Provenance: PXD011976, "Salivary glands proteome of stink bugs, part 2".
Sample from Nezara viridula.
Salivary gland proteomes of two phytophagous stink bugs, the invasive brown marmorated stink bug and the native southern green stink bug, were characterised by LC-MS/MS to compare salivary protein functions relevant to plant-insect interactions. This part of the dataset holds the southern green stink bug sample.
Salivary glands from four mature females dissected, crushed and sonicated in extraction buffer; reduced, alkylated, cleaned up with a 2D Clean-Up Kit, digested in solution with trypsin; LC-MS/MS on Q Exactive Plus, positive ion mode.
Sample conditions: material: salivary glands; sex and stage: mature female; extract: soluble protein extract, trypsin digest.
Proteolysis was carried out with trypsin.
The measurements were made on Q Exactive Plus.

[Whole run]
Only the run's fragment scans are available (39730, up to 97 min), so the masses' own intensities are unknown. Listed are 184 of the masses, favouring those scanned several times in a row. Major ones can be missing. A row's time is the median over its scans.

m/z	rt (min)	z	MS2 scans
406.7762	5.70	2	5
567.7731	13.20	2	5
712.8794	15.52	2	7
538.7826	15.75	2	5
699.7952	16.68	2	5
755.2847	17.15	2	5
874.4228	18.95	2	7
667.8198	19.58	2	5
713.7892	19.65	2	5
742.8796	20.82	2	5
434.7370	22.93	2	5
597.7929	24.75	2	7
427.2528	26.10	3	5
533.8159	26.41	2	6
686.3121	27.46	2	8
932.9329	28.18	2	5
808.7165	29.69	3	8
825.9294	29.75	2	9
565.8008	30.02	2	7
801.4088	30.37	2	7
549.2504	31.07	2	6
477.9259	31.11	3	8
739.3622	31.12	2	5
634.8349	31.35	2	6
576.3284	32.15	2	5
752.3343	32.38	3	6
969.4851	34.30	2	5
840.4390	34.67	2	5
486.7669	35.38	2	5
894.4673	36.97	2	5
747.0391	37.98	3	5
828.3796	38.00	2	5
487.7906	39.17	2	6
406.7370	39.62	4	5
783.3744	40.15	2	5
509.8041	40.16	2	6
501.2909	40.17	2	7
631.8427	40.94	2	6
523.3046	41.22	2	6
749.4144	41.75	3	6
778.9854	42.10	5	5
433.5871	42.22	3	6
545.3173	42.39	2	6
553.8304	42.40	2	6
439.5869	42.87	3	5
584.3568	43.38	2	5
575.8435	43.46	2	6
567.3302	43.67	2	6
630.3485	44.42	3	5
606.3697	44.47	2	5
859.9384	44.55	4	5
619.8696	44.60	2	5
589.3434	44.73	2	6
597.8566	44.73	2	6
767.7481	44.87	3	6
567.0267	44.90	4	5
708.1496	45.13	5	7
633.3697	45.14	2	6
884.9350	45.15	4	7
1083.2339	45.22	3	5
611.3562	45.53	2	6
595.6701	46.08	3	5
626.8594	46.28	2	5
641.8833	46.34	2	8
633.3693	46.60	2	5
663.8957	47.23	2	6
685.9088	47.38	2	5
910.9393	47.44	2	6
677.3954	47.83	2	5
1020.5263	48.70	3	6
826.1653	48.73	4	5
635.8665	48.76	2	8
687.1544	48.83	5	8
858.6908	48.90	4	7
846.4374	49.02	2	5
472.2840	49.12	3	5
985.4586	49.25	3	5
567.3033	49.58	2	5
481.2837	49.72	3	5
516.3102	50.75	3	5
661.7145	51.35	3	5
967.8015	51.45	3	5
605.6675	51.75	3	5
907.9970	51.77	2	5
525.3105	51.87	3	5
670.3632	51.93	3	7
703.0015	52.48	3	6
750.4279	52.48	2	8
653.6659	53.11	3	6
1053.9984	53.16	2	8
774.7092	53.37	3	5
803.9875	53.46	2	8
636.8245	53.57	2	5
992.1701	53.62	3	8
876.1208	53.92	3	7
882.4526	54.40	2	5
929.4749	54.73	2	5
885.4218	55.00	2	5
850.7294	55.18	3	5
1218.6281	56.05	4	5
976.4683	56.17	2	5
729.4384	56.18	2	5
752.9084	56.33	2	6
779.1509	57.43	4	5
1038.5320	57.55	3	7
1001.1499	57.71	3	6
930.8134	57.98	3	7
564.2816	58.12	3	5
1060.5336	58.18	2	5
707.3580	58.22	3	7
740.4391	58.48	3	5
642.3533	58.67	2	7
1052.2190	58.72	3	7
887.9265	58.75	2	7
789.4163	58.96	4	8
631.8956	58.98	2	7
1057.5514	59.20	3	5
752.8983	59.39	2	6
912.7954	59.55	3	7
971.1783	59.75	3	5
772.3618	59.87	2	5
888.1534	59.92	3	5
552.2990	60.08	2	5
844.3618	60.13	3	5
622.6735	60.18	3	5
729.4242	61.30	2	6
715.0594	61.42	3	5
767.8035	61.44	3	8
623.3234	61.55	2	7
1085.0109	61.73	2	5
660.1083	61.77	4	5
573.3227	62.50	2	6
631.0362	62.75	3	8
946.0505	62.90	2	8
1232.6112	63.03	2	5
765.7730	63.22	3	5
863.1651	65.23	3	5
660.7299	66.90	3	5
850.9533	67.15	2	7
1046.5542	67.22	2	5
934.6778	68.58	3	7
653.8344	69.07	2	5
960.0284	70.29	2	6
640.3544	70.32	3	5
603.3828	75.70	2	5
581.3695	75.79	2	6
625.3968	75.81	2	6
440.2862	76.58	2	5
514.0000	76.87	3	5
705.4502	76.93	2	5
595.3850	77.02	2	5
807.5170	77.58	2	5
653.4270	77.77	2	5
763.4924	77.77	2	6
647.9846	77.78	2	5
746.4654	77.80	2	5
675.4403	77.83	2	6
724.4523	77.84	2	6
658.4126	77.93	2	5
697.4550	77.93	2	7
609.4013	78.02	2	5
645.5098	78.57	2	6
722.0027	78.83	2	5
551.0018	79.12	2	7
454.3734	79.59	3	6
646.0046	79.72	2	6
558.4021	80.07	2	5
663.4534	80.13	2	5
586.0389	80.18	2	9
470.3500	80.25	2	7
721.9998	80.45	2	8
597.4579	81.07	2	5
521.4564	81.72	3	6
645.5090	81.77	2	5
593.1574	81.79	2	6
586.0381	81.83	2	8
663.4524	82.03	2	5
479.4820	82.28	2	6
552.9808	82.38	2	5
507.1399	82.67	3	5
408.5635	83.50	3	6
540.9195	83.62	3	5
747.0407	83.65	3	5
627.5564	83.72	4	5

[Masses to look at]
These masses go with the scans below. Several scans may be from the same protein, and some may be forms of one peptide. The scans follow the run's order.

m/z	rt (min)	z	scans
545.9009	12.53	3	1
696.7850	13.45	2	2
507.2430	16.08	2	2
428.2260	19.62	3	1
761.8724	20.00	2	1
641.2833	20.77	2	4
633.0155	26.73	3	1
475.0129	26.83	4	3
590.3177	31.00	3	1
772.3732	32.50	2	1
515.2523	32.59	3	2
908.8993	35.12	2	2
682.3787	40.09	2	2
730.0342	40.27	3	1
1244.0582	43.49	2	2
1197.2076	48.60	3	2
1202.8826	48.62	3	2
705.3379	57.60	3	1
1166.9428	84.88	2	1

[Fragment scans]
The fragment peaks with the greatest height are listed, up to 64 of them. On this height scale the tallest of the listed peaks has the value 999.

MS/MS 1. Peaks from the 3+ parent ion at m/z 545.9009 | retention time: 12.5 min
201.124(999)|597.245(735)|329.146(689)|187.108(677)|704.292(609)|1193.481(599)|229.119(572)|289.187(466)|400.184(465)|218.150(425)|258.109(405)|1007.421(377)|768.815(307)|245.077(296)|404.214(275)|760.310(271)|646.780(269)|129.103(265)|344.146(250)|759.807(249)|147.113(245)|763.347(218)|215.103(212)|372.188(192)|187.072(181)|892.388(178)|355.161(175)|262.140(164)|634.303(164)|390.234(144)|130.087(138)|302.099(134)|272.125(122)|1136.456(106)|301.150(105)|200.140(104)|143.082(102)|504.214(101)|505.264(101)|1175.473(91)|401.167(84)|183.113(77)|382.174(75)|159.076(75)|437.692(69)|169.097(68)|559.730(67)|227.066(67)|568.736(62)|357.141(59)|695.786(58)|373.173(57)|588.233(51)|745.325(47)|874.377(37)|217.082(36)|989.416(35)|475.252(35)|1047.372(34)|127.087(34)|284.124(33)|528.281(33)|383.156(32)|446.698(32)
Identified fragments:
201.124: a2
597.245: y10(2+)
187.108: y3-NH3(2+)
704.292: y12(2+)
1193.481: y10
229.119: b2
1007.421: y8
768.815: y13(2+)
245.077: internal ED
760.310: y13-NH3(2+)
646.780: y11(2+)
129.103: y1-H2O
344.146: b3
759.807: y13-H2O(2+)
147.113: y1
763.347: y6
215.103: internal DV
187.072: internal GE
892.388: y7
262.140: y2
634.303: y5
390.234: y3
130.087: y1-NH3
302.099: internal GED
272.125: internal DVG
1136.456: y9
504.214: y8(2+)
505.264: y4
1175.473: y10-H2O
401.167: internal EDVG
382.174: y6(2+)
159.076: internal GE-CO
437.692: y7-H2O(2+)
559.730: y9-H2O(2+)
227.066: internal ED-H2O
568.736: y9(2+)
695.786: y12-NH3(2+)
373.173: y6-H2O(2+)
588.233: y10-H2O(2+)
874.377: y7-H2O
217.082: internal ED-CO
989.416: y8-H2O
446.698: y7(2+)
Candidates:
1. VEDVGEDEEEDKDK (0.99)

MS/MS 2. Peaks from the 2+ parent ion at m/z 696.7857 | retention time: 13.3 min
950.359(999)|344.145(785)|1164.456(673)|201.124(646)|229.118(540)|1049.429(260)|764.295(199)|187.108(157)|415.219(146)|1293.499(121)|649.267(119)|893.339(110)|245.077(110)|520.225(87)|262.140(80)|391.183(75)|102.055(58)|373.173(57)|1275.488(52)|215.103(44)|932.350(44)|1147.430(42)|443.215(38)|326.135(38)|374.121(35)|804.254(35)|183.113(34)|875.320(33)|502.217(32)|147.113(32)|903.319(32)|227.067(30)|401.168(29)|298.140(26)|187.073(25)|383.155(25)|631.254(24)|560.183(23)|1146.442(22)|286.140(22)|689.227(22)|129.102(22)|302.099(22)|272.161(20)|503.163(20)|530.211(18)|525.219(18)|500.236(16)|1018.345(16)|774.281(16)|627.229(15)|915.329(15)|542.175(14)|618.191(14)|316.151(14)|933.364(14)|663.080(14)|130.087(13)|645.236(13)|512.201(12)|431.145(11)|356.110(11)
Compared with scan 1, the neutral mass is about 243.12 Da lighter. Shared peaks include scan 1's b2, b3, y1 and y2. Moved by the same mass: scan 1's y5 to 391.183 (y3 here), y6 to 520.225 (y4 here), y7 to 649.267 (y5 here), y8 to 764.295 (y6 here), y9 to 893.339 (y7 here).
Identified fragments:
950.359: y8
344.145: b3
1164.456: y10
201.124: a2
229.118: b2
1049.429: y9
764.295: y6
187.108: internal DV-CO
415.219: a4
1293.499: y11
649.267: y5
893.339: y7
245.077: internal ED
520.225: y4
262.140: y2
391.183: y3
102.055: immonium E
373.173: y3-H2O
1275.488: y11-H2O
215.103: internal DV
932.350: y8-H2O
1147.430: y10-NH3
443.215: b4
326.135: b3-H2O
374.121: internal EDE
875.320: y7-H2O
502.217: y4-H2O
147.113: y1
227.067: internal ED-H2O
401.168: internal EDVG
187.073: internal GE
631.254: y5-H2O
1146.442: y10-H2O
286.140: internal VGE
129.102: y1-H2O
302.099: internal GED
503.163: internal EDEE
525.219: y9(2+)
500.236: b5
316.151: a3
130.087: y1-NH3
431.145: internal GEDE
356.110: internal EDE-H2O
Candidates:
1. VEDVGEDEEEDK (0.99)

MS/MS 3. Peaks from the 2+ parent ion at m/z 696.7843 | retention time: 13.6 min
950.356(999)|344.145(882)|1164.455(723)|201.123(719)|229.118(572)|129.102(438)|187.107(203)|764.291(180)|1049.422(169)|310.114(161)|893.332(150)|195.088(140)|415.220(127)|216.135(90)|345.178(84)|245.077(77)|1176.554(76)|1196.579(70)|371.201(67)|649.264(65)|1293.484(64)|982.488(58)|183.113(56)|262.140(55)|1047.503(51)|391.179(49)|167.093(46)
The same precursor as scan 2 and at about the same time. Shared peaks include that scan's y3, y5, y6, y7, y8, y9, y10 and y11.
Identified fragments:
950.356: y8
344.145: b3
1164.455: y10
201.123: a2
229.118: b2
129.102: y1-H2O
764.291: y6
1049.422: y9
893.332: y7
245.077: internal ED
649.264: y5
1293.484: y11
262.140: y2
391.179: y3
Candidates:
1. VEDVGEDEEEDK (0.99)

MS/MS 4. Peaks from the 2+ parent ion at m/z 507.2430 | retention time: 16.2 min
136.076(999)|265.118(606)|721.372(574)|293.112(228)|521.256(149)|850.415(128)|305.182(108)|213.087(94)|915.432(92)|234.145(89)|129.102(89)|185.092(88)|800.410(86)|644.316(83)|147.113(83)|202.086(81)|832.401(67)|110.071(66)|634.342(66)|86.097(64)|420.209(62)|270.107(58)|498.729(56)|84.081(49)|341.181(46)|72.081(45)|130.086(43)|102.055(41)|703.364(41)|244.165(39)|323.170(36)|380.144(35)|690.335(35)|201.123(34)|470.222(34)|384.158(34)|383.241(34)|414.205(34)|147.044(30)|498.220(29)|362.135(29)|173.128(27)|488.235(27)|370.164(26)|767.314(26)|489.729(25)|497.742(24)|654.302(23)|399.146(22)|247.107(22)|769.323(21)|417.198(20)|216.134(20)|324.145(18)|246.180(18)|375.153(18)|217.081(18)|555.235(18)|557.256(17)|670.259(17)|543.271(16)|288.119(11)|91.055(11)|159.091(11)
Identified fragments:
136.076: immonium Y
265.118: a2
721.372: y7
293.112: b2
521.256: y5
850.415: y8
305.182: y3
234.145: y2
129.102: y1-H2O
147.113: y1
832.401: y8-H2O
634.342: y6
86.097: immonium L/I
420.209: y4
270.107: internal TDA-H2O
498.729: parent-NH3(2+)
84.081: immonium K-NH3
130.086: y1-NH3
102.055: immonium E
703.364: y7-H2O
380.144: b3
201.123: internal SL
362.135: b3-H2O
173.128: internal SL-CO
417.198: y8-NH3(2+)
216.134: y2-H2O
375.153: internal TDAS
217.081: internal ES
288.119: internal TDA
Candidates:
1. YESLTDASK (0.99)

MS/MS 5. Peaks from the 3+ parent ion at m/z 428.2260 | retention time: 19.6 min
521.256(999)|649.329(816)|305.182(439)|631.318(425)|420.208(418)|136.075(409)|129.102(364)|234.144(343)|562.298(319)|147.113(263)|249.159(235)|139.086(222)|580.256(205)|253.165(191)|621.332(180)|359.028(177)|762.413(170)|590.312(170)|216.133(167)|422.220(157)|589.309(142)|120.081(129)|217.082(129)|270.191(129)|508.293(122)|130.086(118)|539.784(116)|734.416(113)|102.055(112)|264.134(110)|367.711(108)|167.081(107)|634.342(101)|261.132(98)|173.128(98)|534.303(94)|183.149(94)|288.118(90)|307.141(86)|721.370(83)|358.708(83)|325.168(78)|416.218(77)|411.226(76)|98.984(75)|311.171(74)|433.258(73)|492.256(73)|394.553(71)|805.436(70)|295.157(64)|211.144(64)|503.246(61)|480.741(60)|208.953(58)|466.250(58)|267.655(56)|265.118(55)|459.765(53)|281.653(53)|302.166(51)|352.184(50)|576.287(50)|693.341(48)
Compared with scan 4, the neutral mass is about 269.18 Da heavier. Recurring here: that scan's y1, y2, y3, y4, y5, y6 and y7. Shifted by that mass: scan 4's b2 to 562.298 (b4 here), b3 to 649.329 (b5 here).
Identified fragments:
521.256: y5
649.329: b5
305.182: y3
631.318: b5-H2O
420.208: y4
136.075: immonium Y
129.102: y1-H2O
234.144: y2
562.298: b4
147.113: y1
253.165: b2-NH3
621.332: a5
762.413: b6
216.133: y2-H2O
422.220: parent-H2O(3+)
217.082: internal ES
270.191: b2
130.086: y1-NH3
734.416: a6
102.055: immonium E
634.342: y6
261.132: y5(2+)
534.303: a4
288.118: internal TDA
721.370: y7
325.168: b5(2+)
433.258: b3
503.246: y5-H2O
480.741: b8-H2O(2+)
281.653: b4(2+)
352.184: y7-H2O(2+)
576.287: y10-H2O(2+)
Candidates:
1. IRYESLTDASK (0.99)

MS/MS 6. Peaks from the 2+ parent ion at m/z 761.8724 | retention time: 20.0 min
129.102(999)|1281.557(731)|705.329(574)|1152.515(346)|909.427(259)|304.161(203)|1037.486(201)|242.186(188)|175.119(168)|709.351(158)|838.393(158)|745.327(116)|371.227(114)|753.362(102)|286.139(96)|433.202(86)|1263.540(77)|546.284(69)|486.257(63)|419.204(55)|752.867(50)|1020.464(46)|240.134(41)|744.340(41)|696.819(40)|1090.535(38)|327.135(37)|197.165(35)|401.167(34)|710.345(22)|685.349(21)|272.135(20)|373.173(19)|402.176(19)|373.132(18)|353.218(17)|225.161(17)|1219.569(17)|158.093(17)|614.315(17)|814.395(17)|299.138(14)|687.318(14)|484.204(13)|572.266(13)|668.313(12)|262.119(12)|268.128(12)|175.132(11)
Identified fragments:
1281.557: y10
705.329: y11(2+)
1152.515: y9
909.427: y7
304.161: y2
1037.486: y8
242.186: b2
175.119: y1
709.351: y5
838.393: y6
371.227: b3
753.362: parent-NH3(2+)
433.202: y3
1263.540: y10-H2O
546.284: y4
486.257: b4
752.867: parent-H2O(2+)
1020.464: y8-NH3
696.819: y11-NH3(2+)
1090.535: b9
685.349: b6
373.173: internal KED
373.132: internal EDQ
353.218: b3-H2O
225.161: b2-NH3
1219.569: b10
158.093: y1-NH3
614.315: b5
814.395: b7
Candidates:
1. IKEDQAEYLEER (0.99)

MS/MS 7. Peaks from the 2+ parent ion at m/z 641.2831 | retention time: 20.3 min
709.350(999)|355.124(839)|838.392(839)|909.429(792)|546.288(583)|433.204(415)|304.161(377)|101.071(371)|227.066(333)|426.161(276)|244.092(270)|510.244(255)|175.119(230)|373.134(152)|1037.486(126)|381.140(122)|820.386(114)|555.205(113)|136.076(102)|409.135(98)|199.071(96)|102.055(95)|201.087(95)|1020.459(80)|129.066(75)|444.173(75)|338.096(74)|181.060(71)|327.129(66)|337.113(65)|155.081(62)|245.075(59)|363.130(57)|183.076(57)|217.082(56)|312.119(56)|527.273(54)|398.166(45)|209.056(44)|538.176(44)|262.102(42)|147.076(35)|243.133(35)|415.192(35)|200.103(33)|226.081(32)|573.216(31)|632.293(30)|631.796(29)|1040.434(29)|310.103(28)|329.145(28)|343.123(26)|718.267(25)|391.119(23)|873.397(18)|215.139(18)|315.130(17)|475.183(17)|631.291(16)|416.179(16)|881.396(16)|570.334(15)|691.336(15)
Relative to scan 6, this peptide measures about 241.18 Da lighter. Recurring here: scan 6's y1, y2, y3, y4, y5, y6, y7 and y8. Moved by the same mass: that scan's b4 to 245.075 (b2 here), b5 to 373.134 (b3 here), b6 to 444.173 (b4 here), b7 to 573.216 (b5 here).
Identified fragments:
709.350: y5
355.124: b3-H2O
838.392: y6
909.429: y7
546.288: y4
433.204: y3
304.161: y2
101.071: immonium Q
227.066: b2-H2O
426.161: b4-H2O
244.092: internal DQ
510.244: y8-H2O(2+)
175.119: y1
373.134: b3
1037.486: y8
820.386: y6-H2O
555.205: b5-H2O
136.076: immonium Y
102.055: a1
201.087: internal AE
1020.459: y8-NH3
444.173: b4
245.075: b2
183.076: internal AE-H2O
217.082: a2
243.133: internal LE
415.192: y3-H2O
200.103: internal QA
573.216: b5
329.145: internal QAE
718.267: b6-H2O
215.139: internal LE-CO
315.130: internal DQA
416.179: y3-NH3
691.336: y5-H2O
Candidates:
1. EDQAEYLEER (0.99)

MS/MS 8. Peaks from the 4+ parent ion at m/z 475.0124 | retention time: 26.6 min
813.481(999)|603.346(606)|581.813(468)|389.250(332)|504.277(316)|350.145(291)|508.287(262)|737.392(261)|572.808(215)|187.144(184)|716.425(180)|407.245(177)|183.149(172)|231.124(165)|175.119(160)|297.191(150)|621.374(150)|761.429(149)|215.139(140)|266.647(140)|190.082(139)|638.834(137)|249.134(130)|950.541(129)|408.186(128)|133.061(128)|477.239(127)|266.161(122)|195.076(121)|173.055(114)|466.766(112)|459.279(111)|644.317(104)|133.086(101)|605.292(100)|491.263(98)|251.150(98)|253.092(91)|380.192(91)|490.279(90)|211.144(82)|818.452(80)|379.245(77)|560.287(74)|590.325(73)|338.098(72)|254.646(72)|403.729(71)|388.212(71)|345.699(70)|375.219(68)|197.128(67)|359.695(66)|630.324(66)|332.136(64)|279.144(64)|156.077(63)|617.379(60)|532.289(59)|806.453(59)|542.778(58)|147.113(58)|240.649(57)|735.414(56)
Identified fragments:
813.481: y7
603.346: y5
581.813: y10(2+)
389.250: y3
504.277: y4
350.145: internal PDH
508.287: b4
572.808: y10-H2O(2+)
187.144: internal TL-CO
716.425: y6
407.245: y7(2+)
183.149: internal PI-CO
175.119: y1
621.374: b5
215.139: internal TL
638.834: y11(2+)
249.134: b2-NH3
950.541: y8
266.161: b2
466.766: y8-H2O(2+)
491.263: b4-NH3
251.150: internal HL
253.092: internal DH
380.192: internal HLE
490.279: b4-H2O
211.144: internal PI
379.245: b3
254.646: b4(2+)
388.212: y10(3+)
197.128: internal TL-H2O
359.695: b6-NH3(2+)
630.324: y11-NH3(2+)
542.778: b9(2+)
735.414: b6
Candidates:
1. KHLEINPDHPIVDTLR (0.99)

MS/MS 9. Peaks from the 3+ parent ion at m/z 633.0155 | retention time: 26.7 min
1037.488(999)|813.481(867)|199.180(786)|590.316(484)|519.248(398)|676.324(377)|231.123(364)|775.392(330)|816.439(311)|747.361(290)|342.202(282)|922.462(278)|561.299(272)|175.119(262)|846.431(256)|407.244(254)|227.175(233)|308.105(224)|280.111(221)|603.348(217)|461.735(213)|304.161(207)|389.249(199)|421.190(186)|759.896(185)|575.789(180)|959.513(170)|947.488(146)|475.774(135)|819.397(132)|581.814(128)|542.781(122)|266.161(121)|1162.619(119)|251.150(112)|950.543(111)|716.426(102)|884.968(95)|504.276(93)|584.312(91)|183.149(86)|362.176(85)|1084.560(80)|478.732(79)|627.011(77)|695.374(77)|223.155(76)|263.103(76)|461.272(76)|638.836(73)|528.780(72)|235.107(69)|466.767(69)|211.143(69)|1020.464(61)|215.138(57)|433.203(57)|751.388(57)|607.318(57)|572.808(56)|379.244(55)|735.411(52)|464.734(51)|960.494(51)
The same neutral mass as scan 8, at another charge and at about the same time. Shared peaks include scan 8's y4, y5, y6, y7, y7(2+), y8, y10(2+) and y11(2+).
Identified fragments:
813.481: y7
590.316: y15(3+)
816.439: y14(2+)
175.119: y1
407.244: y7(2+)
603.348: y5
389.249: y3
759.896: y13(2+)
947.488: b8
475.774: y8(2+)
581.814: y10(2+)
542.781: b9(2+)
266.161: b2
1162.619: y10
950.543: y8
716.426: y6
884.968: y15(2+)
504.276: y4
1084.560: b9
627.011: parent-H2O(3+)
695.374: y12(2+)
638.836: y11(2+)
466.767: y8-H2O(2+)
751.388: y13-NH3(2+)
572.808: y10-H2O(2+)
379.244: b3
735.411: b6
Candidates:
1. KHLEINPDHPIVDTLR (0.99)
Another precursor seems to contribute: C[Carbamidomethyl]FIVGADNVGSK/2 at m/z 633.81, with b2 308.105, b3 421.190, y8 747.361, y9 846.431, y10 959.513

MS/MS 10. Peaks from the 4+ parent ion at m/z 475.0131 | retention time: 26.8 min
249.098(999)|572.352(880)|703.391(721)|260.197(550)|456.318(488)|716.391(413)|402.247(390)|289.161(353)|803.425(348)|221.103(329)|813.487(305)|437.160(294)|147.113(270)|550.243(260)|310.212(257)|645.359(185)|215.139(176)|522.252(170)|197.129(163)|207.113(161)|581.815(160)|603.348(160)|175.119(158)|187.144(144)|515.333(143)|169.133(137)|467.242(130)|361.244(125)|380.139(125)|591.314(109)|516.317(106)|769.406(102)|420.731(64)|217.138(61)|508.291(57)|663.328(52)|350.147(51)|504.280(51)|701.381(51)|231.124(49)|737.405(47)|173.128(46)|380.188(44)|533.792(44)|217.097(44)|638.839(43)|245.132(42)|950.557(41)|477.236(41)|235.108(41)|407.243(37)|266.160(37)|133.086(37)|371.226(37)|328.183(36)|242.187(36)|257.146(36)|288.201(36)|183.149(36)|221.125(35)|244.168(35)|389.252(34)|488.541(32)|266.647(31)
Same neutral mass as scan 9, at another charge and at about the same time. The peaks in common include scan 9's y3, y4, y5, y7, y7(2+), y8, y10(2+) and y11(2+).
Identified fragments:
813.487: y7
581.815: y10(2+)
603.348: y5
175.119: y1
591.314: b10(2+)
508.291: b4
504.280: y4
638.839: y11(2+)
950.557: y8
407.243: y7(2+)
266.160: b2
288.201: y2
389.252: y3
Candidates:
1. KHLEINPDHPIVDTLR (0.90)

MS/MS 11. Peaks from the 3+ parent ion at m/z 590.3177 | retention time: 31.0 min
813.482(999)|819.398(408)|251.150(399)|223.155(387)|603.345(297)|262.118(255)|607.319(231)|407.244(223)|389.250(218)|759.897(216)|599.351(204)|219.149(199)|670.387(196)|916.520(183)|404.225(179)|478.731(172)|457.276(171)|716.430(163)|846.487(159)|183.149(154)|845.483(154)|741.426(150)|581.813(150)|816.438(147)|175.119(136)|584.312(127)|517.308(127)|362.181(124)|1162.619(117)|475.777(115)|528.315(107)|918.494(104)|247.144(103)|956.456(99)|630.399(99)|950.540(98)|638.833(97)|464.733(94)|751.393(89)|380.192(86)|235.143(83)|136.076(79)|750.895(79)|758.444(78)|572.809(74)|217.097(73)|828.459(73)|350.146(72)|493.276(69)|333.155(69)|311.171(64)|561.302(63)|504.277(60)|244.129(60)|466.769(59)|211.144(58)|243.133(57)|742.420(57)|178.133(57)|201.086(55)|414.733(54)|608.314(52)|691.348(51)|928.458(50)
Against scan 8, this peptide measures about 128.09 Da lighter. Shared peaks include scan 8's y4, y5, y6, y7, y7(2+), y8, y10(2+) and y11(2+). Moved by the same mass, divided by the ion's charge: that scan's b3 to 251.150 (b2 here), b4 to 380.192 (b3 here), b5 to 493.276 (b4 here), b6 to 607.319 (b5 here), b9(2+) to 478.731 (b8(2+) here).
Identified fragments:
813.482: y7
819.398: b7
251.150: b2
223.155: a2
603.345: y5
607.319: b5
407.244: y7(2+)
389.250: y3
759.897: y13(2+)
478.731: b8(2+)
716.430: y6
183.149: internal PI-CO
581.813: y10(2+)
816.438: y14(2+)
175.119: y1
584.312: parent-H2O(3+)
362.181: b3-H2O
1162.619: y10
475.777: y8(2+)
247.144: b4(2+)
956.456: b8
950.540: y8
638.833: y11(2+)
751.393: y13-H2O(2+) M+1
380.192: b3
750.895: y13-H2O(2+)
572.809: y10-H2O(2+)
350.146: internal PDH
493.276: b4
504.277: y4
244.129: y4-NH3(2+)
466.769: y8-H2O(2+)
211.144: internal PI
243.133: internal LE
928.458: a8
Candidates:
1. HLEINPDHPIVDTLR (0.99)
Another precursor seems to contribute: FVTAAAPVAAEAAAAPAAAK/3 at m/z 590.32, with y5 457.276, y6 528.315, b6 561.302, y7 599.351, y8 670.387, y9 741.426, b9 828.459

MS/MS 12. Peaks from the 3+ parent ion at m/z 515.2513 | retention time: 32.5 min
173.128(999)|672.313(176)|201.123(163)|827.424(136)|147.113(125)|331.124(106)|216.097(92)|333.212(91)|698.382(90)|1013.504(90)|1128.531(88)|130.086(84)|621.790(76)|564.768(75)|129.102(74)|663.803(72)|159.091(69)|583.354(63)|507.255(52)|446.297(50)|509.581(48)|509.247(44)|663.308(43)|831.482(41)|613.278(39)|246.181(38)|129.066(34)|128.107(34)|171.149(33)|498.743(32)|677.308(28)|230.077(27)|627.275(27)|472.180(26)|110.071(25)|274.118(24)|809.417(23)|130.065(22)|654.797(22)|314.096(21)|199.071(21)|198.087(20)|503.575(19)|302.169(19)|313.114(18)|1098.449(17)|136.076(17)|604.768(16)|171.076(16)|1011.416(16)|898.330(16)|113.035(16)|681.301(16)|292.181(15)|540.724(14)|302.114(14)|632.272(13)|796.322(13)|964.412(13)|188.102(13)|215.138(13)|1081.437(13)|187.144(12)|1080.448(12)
Identified fragments:
173.128: a2
672.313: y11(2+)
201.123: b2
827.424: y7
147.113: y1
331.124: internal TND
216.097: internal TN
333.212: y3
698.382: y6
1013.504: y8
1128.531: y9
130.086: y1-NH3
621.790: y10(2+)
564.768: y9(2+)
129.102: y1-H2O
663.803: y11-NH3(2+)
159.091: immonium W
583.354: y5
507.255: y8(2+)
446.297: y4
509.581: parent-H2O(3+) M+1
509.247: parent-H2O(3+)
663.308: y11-H2O(2+)
613.278: y10-NH3(2+)
246.181: y2
498.743: y8-NH3(2+)
230.077: internal ND
110.071: immonium H
274.118: internal DW-CO
809.417: y7-H2O
198.087: internal TN-H2O
302.169: b3
313.114: internal TND-H2O
1098.449: b9
292.181: y5(2+)
540.724: b9-H2O(2+)
302.114: internal DW
188.102: internal TN-CO
215.138: y4-NH3(2+)
Candidates:
1. SLTNDWEDHLSVK (0.99)

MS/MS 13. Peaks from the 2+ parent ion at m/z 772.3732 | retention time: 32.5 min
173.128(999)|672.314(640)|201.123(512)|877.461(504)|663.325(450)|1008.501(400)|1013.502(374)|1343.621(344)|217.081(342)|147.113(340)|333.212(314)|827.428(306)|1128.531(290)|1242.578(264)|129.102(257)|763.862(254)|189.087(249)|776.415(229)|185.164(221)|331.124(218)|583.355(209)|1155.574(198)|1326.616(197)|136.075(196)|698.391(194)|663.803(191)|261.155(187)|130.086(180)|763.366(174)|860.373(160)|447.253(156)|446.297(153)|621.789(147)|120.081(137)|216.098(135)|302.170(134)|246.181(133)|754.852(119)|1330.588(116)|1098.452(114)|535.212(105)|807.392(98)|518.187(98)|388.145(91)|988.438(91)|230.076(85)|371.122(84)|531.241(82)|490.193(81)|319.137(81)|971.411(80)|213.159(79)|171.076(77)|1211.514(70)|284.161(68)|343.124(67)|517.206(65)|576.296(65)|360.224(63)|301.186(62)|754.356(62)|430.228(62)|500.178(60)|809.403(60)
Same neutral mass as scan 12, at another charge and at about the same time. Recurring here: scan 12's y3, y4, y5, y7, y8, y9, y10(2+) and y11(2+).
Identified fragments:
173.128: a2
672.314: y11(2+)
201.123: b2
1013.502: y8
1343.621: y11
147.113: y1
333.212: y3
827.428: y7
1128.531: y9
1242.578: y10
129.102: y1-H2O
763.862: parent-NH3(2+)
331.124: internal TND
583.355: y5
663.803: y11-NH3(2+)
130.086: y1-NH3
763.366: parent-H2O(2+)
446.297: y4
621.789: y10(2+)
216.098: internal TN
302.170: b3
246.181: y2
1098.452: b9
230.076: internal ND
531.241: b5
284.161: b3-H2O
517.206: internal TNDW
Candidates:
1. SLTNDWEDHLSVK (0.99)

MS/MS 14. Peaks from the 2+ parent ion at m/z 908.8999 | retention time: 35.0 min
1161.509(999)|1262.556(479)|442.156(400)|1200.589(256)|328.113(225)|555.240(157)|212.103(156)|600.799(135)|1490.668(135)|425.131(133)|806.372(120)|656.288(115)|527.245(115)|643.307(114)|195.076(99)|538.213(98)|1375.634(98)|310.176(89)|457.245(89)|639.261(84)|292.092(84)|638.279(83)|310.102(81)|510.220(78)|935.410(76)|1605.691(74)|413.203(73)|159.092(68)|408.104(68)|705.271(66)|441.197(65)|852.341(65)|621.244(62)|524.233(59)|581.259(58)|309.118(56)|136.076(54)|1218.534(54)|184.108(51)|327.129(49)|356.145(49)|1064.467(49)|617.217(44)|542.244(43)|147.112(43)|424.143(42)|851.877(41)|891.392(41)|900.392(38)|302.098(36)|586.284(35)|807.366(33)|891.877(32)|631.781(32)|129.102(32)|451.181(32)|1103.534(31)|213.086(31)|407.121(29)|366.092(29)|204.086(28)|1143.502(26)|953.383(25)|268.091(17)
Identified fragments:
1161.509: y9
1262.556: y10
442.156: b4
328.113: internal PDD
555.240: b5
212.103: b2
1490.668: y12
425.131: b4-NH3
806.372: y6
656.288: b6
527.245: a5
643.307: y5
195.076: b2-NH3
538.213: b5-NH3
1375.634: y11
310.176: y2
457.245: y3
639.261: b6-NH3
638.279: b6-H2O
310.102: b3-NH3
935.410: y7
1605.691: y13
705.271: internal PEEYGE
441.197: internal PDDI
581.259: y9(2+)
309.118: b3-H2O
136.076: immonium Y
184.108: a2
327.129: b3
356.145: internal PEE
542.244: internal PDDIT
147.112: y1
424.143: b4-H2O
851.877: y14(2+)
900.392: parent-NH3(2+)
586.284: y4
631.781: y10(2+)
129.102: y1-H2O
213.086: internal PD
1143.502: y9-H2O
Candidates:
1. NPDDITPEEYGEFYK (0.99)

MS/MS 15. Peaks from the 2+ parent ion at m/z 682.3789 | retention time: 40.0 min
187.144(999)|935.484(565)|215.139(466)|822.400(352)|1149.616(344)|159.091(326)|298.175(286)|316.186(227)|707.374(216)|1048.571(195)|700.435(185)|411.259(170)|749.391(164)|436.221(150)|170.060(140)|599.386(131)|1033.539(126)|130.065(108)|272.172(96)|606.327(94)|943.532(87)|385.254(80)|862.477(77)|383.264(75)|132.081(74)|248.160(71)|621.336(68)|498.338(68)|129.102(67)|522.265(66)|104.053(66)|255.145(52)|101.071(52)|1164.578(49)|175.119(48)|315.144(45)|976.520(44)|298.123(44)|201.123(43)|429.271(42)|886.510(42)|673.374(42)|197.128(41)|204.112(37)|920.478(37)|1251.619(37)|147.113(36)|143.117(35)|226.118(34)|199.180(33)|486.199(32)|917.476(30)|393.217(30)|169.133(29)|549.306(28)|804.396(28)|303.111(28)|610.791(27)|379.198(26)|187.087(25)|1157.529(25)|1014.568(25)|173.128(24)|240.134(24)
Identified fragments:
187.144: a2
935.484: y9
215.139: b2
822.400: y8
1149.616: y11
298.175: b3-H2O
316.186: b3
707.374: y7
1048.571: y10
411.259: b4-H2O
436.221: y4
606.327: y6
248.160: y2
129.102: y1-H2O
104.053: immonium M
429.271: b4
673.374: parent-H2O(2+)
197.128: b2-H2O
147.113: y1
917.476: y9-H2O
549.306: y5
804.396: y8-H2O
379.198: y3
Candidates:
1. TLTIIDTGIGMTK (0.99)
Another precursor seems to contribute: WQEKPQGSSAGWTTLLPR/3 at m/z 681.36, with y1 175.119, y2 272.172, b2 315.144, y3 385.254, y4 498.338, y5 599.386, y6 700.435, y7 886.510, y8 943.532, y9 1014.568

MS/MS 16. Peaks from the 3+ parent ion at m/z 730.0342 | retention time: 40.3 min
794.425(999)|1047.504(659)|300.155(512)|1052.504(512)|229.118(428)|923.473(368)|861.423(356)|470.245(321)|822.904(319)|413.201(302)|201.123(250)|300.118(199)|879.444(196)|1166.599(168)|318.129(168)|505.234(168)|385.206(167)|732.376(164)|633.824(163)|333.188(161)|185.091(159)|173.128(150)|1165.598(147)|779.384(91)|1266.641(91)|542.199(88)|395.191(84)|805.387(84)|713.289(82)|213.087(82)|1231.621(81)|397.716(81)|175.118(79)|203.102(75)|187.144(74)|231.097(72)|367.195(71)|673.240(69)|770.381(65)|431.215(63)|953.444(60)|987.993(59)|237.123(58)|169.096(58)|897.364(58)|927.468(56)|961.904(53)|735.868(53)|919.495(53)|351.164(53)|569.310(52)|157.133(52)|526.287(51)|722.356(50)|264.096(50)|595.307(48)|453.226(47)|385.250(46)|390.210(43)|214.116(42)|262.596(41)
Identified fragments:
794.425: y7
1052.504: y9
923.473: y8
470.245: y4
822.904: y15(2+)
413.201: b4-H2O
201.123: internal SL
300.118: b3-H2O
879.444: y16(2+)
1166.599: y10 M+1
318.129: b3
633.824: y11(2+)
333.188: y3
173.128: internal SL-CO
1165.598: y10
779.384: y14(2+)
1266.641: y11
213.087: b2-H2O
397.716: y7(2+)
175.118: y1
203.102: a2
231.097: b2
770.381: y14-H2O(2+)
431.215: b4
927.468: y17-NH3(2+)
735.868: y13(2+)
569.310: y5
526.287: b5-H2O
Candidates:
1. ETSLLSSGFTLEEPQVHASR (0.99)

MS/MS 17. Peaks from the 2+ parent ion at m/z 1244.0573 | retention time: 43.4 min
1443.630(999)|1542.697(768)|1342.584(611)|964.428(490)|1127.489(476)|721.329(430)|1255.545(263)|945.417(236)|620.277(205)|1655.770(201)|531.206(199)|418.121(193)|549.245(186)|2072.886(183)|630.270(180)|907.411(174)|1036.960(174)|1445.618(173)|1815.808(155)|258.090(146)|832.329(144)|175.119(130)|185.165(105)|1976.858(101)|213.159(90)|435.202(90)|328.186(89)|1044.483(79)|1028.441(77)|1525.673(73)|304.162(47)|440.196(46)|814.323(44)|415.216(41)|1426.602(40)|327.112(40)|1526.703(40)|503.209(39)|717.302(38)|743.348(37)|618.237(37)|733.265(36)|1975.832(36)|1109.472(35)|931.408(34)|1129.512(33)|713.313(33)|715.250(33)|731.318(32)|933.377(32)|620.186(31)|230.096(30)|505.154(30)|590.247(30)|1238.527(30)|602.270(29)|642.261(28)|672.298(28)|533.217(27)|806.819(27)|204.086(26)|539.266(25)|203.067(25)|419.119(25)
Identified fragments:
1443.630: y12
1542.697: y13
1342.584: y11
964.428: y8
1127.489: y9
721.329: y6
1255.545: y10
945.417: b8
620.277: y5
1655.770: y14
531.206: internal PC[Carbamidomethyl]C[Carbamidomethyl]I
418.121: internal PC[Carbamidomethyl]C[Carbamidomethyl]
549.245: y4
2072.886: y17
630.270: internal PC[Carbamidomethyl]C[Carbamidomethyl]IV
907.411: y7
1036.960: y17(2+)
1815.808: y15
258.090: internal PC[Carbamidomethyl]
832.329: b7
175.119: y1
185.165: a2
213.159: b2
435.202: y3
328.186: b3
1044.483: b9
1028.441: y17-NH3(2+)
1525.673: y13-NH3
304.162: y2
814.323: b7-H2O
415.216: b4
1426.602: y12-NH3
1975.832: y16
1109.472: y9-H2O
713.313: y12-H2O(2+)
731.318: internal PC[Carbamidomethyl]C[Carbamidomethyl]IVT
230.096: internal PC[Carbamidomethyl]-CO
505.154: internal SPC[Carbamidomethyl]C[Carbamidomethyl]
1238.527: y10-NH3
602.270: y5-H2O
672.298: b6
533.217: internal C[Carbamidomethyl]C[Carbamidomethyl]IV
203.067: internal DS
Candidates:
1. LVDSPC[Carbamidomethyl]C[Carbamidomethyl]IVTSQYGWTANMER (0.99)

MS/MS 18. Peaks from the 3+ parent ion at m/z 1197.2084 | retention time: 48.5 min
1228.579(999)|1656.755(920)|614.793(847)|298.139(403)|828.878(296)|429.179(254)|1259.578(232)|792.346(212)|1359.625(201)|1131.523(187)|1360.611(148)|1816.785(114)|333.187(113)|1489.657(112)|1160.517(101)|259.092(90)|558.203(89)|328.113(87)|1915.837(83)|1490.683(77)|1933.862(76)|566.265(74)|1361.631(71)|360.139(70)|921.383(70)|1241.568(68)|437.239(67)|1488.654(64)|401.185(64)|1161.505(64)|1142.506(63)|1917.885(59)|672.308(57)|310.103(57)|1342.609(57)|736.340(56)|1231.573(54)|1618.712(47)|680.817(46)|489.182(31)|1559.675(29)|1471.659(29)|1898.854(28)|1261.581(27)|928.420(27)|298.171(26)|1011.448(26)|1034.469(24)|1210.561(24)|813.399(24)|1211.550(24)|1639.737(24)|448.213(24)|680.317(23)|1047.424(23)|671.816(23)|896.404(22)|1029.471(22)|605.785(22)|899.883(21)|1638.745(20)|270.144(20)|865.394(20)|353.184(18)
Identified fragments:
1228.579: y12
1656.755: y16
614.793: y12(2+)
298.139: internal PAE
828.878: y16(2+)
429.179: internal PAEM
1259.578: b12
792.346: y8
1359.625: y13
1131.523: y11
1360.611: b13
1816.785: b17-H2O
333.187: y3
1489.657: b14
1160.517: b11
259.092: internal EE
1915.837: b18-H2O
1933.862: b18
566.265: y11(2+)
360.139: internal TEE
921.383: y9
1241.568: b12-H2O
437.239: internal PPLE
1488.654: y14
1142.506: b11-H2O
1342.609: b13-H2O
1618.712: b15
489.182: internal TEEE
1559.675: y15
1471.659: b14-H2O
928.420: b9
1011.448: b10-H2O
1034.469: y10
1210.561: y12-H2O
813.399: b8
1211.550: y12-NH3
1639.737: y16-NH3
448.213: y4
680.317: y13(2+)
1029.471: b10
605.785: y12-H2O(2+)
1638.745: y16-H2O
Candidates:
1. LGLGIDEDDTMVTEEESVPAEMPPLEGSAEDASR (0.99)

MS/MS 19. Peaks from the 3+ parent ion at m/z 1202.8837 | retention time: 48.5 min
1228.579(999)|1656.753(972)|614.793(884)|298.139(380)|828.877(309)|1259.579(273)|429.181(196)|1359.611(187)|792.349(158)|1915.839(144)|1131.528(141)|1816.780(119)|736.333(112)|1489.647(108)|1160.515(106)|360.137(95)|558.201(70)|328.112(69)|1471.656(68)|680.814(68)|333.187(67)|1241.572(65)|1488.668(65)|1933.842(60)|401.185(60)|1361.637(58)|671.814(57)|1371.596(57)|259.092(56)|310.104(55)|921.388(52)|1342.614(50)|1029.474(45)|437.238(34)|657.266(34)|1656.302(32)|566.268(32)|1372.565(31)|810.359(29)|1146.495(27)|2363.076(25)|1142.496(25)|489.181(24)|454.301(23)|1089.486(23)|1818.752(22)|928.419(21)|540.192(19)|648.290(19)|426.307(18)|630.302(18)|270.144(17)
Identified fragments:
1228.579: y12
614.793: y12(2+)
1259.579: b12
429.181: internal AEMP
1359.611: y13
792.349: y8
1915.839: b18-H2O
1131.528: y11
1816.780: b17-H2O
736.333: y14-NH3(2+)
1489.647: b14
1160.515: b11
360.137: internal TEE
1471.656: b14-H2O
333.187: y3
1241.572: b12-H2O
1488.668: y14
1933.842: b18
259.092: internal EE
921.388: y9
1342.614: b13-H2O
1029.474: b10
437.238: internal PPLE
566.268: y11(2+)
1142.496: b11-H2O
489.181: internal TEEE
454.301: b5
928.419: b9
648.290: y6
426.307: a5
Candidates:
1. LGLGIDEDDTMVTEEESVP[Oxidation]AEMPPLEGSAEDASR as its M+1 isotope (0.70)
2. LGLGIDEDDTMVTEEESVPAEM[Oxidation]PPLEGSAEDASR as its M+1 isotope (0.15)
3. LGLGIDEDDTM[Oxidation]VTEEESVPAEMPPLEGSAEDASR as its M+1 isotope (0.05)
Same sequence; the site is what is uncertain.

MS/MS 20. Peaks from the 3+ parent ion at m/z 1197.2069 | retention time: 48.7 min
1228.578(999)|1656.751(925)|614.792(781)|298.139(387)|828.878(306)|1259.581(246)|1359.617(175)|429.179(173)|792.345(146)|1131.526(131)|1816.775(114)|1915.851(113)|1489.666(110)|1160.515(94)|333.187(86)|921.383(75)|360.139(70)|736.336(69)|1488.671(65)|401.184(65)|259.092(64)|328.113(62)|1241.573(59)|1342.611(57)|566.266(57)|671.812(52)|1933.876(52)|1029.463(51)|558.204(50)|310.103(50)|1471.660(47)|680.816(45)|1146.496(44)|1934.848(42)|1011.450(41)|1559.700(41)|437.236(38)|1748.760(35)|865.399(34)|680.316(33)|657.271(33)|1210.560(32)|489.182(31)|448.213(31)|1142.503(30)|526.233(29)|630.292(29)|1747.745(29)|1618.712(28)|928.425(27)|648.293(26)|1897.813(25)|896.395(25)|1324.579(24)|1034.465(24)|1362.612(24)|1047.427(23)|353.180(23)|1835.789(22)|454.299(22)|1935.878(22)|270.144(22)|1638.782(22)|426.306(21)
Same precursor as scan 18 and at about the same time. Recurring here: that scan's y12, y12(2+), y13, y13(2+), y14, y15, y16 and y16(2+).
Identified fragments:
1228.578: y12
1656.751: y16
614.792: y12(2+)
298.139: internal PAE
828.878: y16(2+)
1259.581: b12
1359.617: y13
429.179: internal PAEM
792.345: y8
1131.526: y11
1816.775: b17-H2O
1915.851: b18-H2O
1489.666: b14
1160.515: b11
333.187: y3
921.383: y9
360.139: internal TEE
1488.671: y14
259.092: internal EE
1241.573: b12-H2O
1342.611: b13-H2O
566.266: y11(2+)
1029.463: b10
1471.660: b14-H2O
680.816: y13(2+) M+1
1011.450: b10-H2O
1559.700: y15
437.236: internal PPLE
1748.760: b16 M+1
680.316: y13(2+)
1210.560: y12-H2O
489.182: internal TEEE
448.213: y4
1142.503: b11-H2O
526.233: internal PAEMP
1747.745: b16
1618.712: b15
928.425: b9
648.293: y6
1034.465: y10
454.299: b5
426.306: a5
Candidates:
1. LGLGIDEDDTMVTEEESVPAEMPPLEGSAEDASR (0.99)

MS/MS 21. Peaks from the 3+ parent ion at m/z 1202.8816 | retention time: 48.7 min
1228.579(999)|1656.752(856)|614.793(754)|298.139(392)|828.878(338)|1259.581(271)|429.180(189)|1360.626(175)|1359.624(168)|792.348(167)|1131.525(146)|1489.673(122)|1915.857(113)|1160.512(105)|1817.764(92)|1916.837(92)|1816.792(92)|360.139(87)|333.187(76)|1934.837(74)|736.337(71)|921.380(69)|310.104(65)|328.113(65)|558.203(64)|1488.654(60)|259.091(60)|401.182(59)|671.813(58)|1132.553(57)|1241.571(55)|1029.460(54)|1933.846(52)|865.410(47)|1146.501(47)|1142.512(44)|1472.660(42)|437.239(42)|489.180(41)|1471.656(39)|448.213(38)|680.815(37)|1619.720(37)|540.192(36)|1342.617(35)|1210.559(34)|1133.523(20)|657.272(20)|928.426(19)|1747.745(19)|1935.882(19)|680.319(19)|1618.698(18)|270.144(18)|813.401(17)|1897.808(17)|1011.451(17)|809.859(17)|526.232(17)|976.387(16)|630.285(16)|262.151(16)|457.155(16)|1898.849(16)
Identified fragments:
1228.579: y12
614.793: y12(2+)
1259.581: b12
429.180: internal AEMP
1360.626: b13
1359.624: y13
792.348: y8
1131.525: y11
1489.673: b14
1915.857: b18-H2O
1160.512: b11
1816.792: b17-H2O
360.139: internal TEE
333.187: y3
1934.837: b18 M+1
921.380: y9
1488.654: y14
259.091: internal EE
1241.571: b12-H2O
1029.460: b10
1933.846: b18
1142.512: b11-H2O
1472.660: b14-H2O M+1
437.239: internal PPLE
489.180: internal TEEE
1471.656: b14-H2O
448.213: y4
680.815: y13(2+) M+1
1342.617: b13-H2O
1210.559: y12-H2O
928.426: b9
1747.745: b16
680.319: y13(2+)
1618.698: b15
813.401: b8
1011.451: b10-H2O
630.285: y6-H2O
262.151: y2
Candidates:
1. LGLGIDEDDTMVTEEESVP[Oxidation]AEMPPLEGSAEDASR as its M+1 isotope (0.85)
2. LGLGIDEDDTMVTEEESVPAEM[Oxidation]PPLEGSAEDASR as its M+1 isotope (0.05)
Same sequence; the site is what is uncertain.

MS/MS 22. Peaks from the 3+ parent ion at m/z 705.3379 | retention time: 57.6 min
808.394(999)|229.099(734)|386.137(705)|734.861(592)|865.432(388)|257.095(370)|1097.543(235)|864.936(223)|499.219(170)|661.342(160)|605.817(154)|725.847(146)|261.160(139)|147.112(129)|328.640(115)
Identified fragments:
808.394: y13(2+)
229.099: a2
386.137: b3
734.861: y12(2+)
865.432: y14(2+) M+1
257.095: b2
1097.543: y9
864.936: y14(2+)
499.219: b4
605.817: y10(2+)
261.160: y4-H2O(2+)
147.112: y1
Candidates:
1. C[Pyro-carbamidomethyl]LELFEELAEDKDTYKK (0.40)

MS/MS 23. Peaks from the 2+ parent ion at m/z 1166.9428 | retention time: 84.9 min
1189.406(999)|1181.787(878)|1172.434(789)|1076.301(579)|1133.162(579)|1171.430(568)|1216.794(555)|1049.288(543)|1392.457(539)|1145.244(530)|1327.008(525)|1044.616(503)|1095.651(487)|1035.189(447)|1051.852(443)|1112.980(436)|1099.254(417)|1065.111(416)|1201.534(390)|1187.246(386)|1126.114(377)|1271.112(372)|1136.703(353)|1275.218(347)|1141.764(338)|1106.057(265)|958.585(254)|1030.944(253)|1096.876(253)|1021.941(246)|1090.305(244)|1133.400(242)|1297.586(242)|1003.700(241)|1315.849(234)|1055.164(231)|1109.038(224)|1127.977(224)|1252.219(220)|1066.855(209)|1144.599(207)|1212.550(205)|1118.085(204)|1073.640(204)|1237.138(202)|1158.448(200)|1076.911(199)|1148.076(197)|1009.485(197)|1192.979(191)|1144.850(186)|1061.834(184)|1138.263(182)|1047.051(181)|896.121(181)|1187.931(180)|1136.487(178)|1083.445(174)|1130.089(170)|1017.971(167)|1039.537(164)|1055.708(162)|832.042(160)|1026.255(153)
Identified fragments: -
Candidates: no reliable match

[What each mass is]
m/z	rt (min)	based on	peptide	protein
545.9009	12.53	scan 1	VEDVGEDEEEDKDK	Heat shock protein 83 (A0A9P0HG98)
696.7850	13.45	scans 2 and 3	VEDVGEDEEEDK	Heat shock protein 83 (A0A9P0HG98)
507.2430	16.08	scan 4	YESLTDASK	Heat shock protein 83 (A0A9P0HG98)
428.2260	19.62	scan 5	IRYESLTDASK	Heat shock protein 83 (A0A9P0HG98)
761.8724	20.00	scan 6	IKEDQAEYLEER	Heat shock protein 83 (A0A9P0HG98)
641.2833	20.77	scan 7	EDQAEYLEER	Heat shock protein 83 (A0A9P0HG98)
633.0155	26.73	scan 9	KHLEINPDHPIVDTLR	Heat shock protein 83 (A0A9P0HG98)
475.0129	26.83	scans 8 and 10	KHLEINPDHPIVDTLR	Heat shock protein 83 (A0A9P0HG98)
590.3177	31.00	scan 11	HLEINPDHPIVDTLR	Heat shock protein 83 (A0A9P0HG98)
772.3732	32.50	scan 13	SLTNDWEDHLSVK	Heat shock protein 83 (A0A9P0HG98)
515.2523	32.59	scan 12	SLTNDWEDHLSVK	Heat shock protein 83 (A0A9P0HG98)
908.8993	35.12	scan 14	NPDDITPEEYGEFYK	Heat shock protein 83 (A0A9P0HG98)
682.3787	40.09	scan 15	TLTIIDTGIGMTK	Heat shock protein 83 (A0A9P0HG98)
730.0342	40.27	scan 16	ETSLLSSGFTLEEPQVHASR	Heat shock protein 83 (A0A9P0HG98)
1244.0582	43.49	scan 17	LVDSPC[Carbamidomethyl]C[Carbamidomethyl]IVTSQYGWTANMER	Heat shock protein 83 (A0A9P0HG98)
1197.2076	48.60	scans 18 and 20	LGLGIDEDDTMVTEEESVPAEMPPLEGSAEDASR	Heat shock protein 83 (A0A9P0HG98)
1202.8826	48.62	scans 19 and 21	LGLGIDEDDTMVTEEESVP[Oxidation]AEMPPLEGSAEDASR as its M+1 isotope (site uncertain)	Heat shock protein 83 (A0A9P0HG98)
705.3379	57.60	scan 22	C[Pyro-carbamidomethyl]LELFEELAEDKDTYKK (only a guess)	Heat shock protein 83 (A0A9P0HG98), if the peptide is right
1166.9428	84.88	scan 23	unlabelled	-

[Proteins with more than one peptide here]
- Scans 1, 2, 3, 4, 5, 6, 7, 8, 9, 10, 11, 12, 13, 14, 15, 16, 17, 18, 19, 20 and 21: 14 peptides of Heat shock protein 83 (NEZAVI_LOCUS10328, A0A9P0HG98). These scans cover residues 52-62, 81-93, 183-194, 246-259, 288-315, 580-600, 620-635, 656-675 and 682-715 of its 720 residues. Scan 22 may belong here too.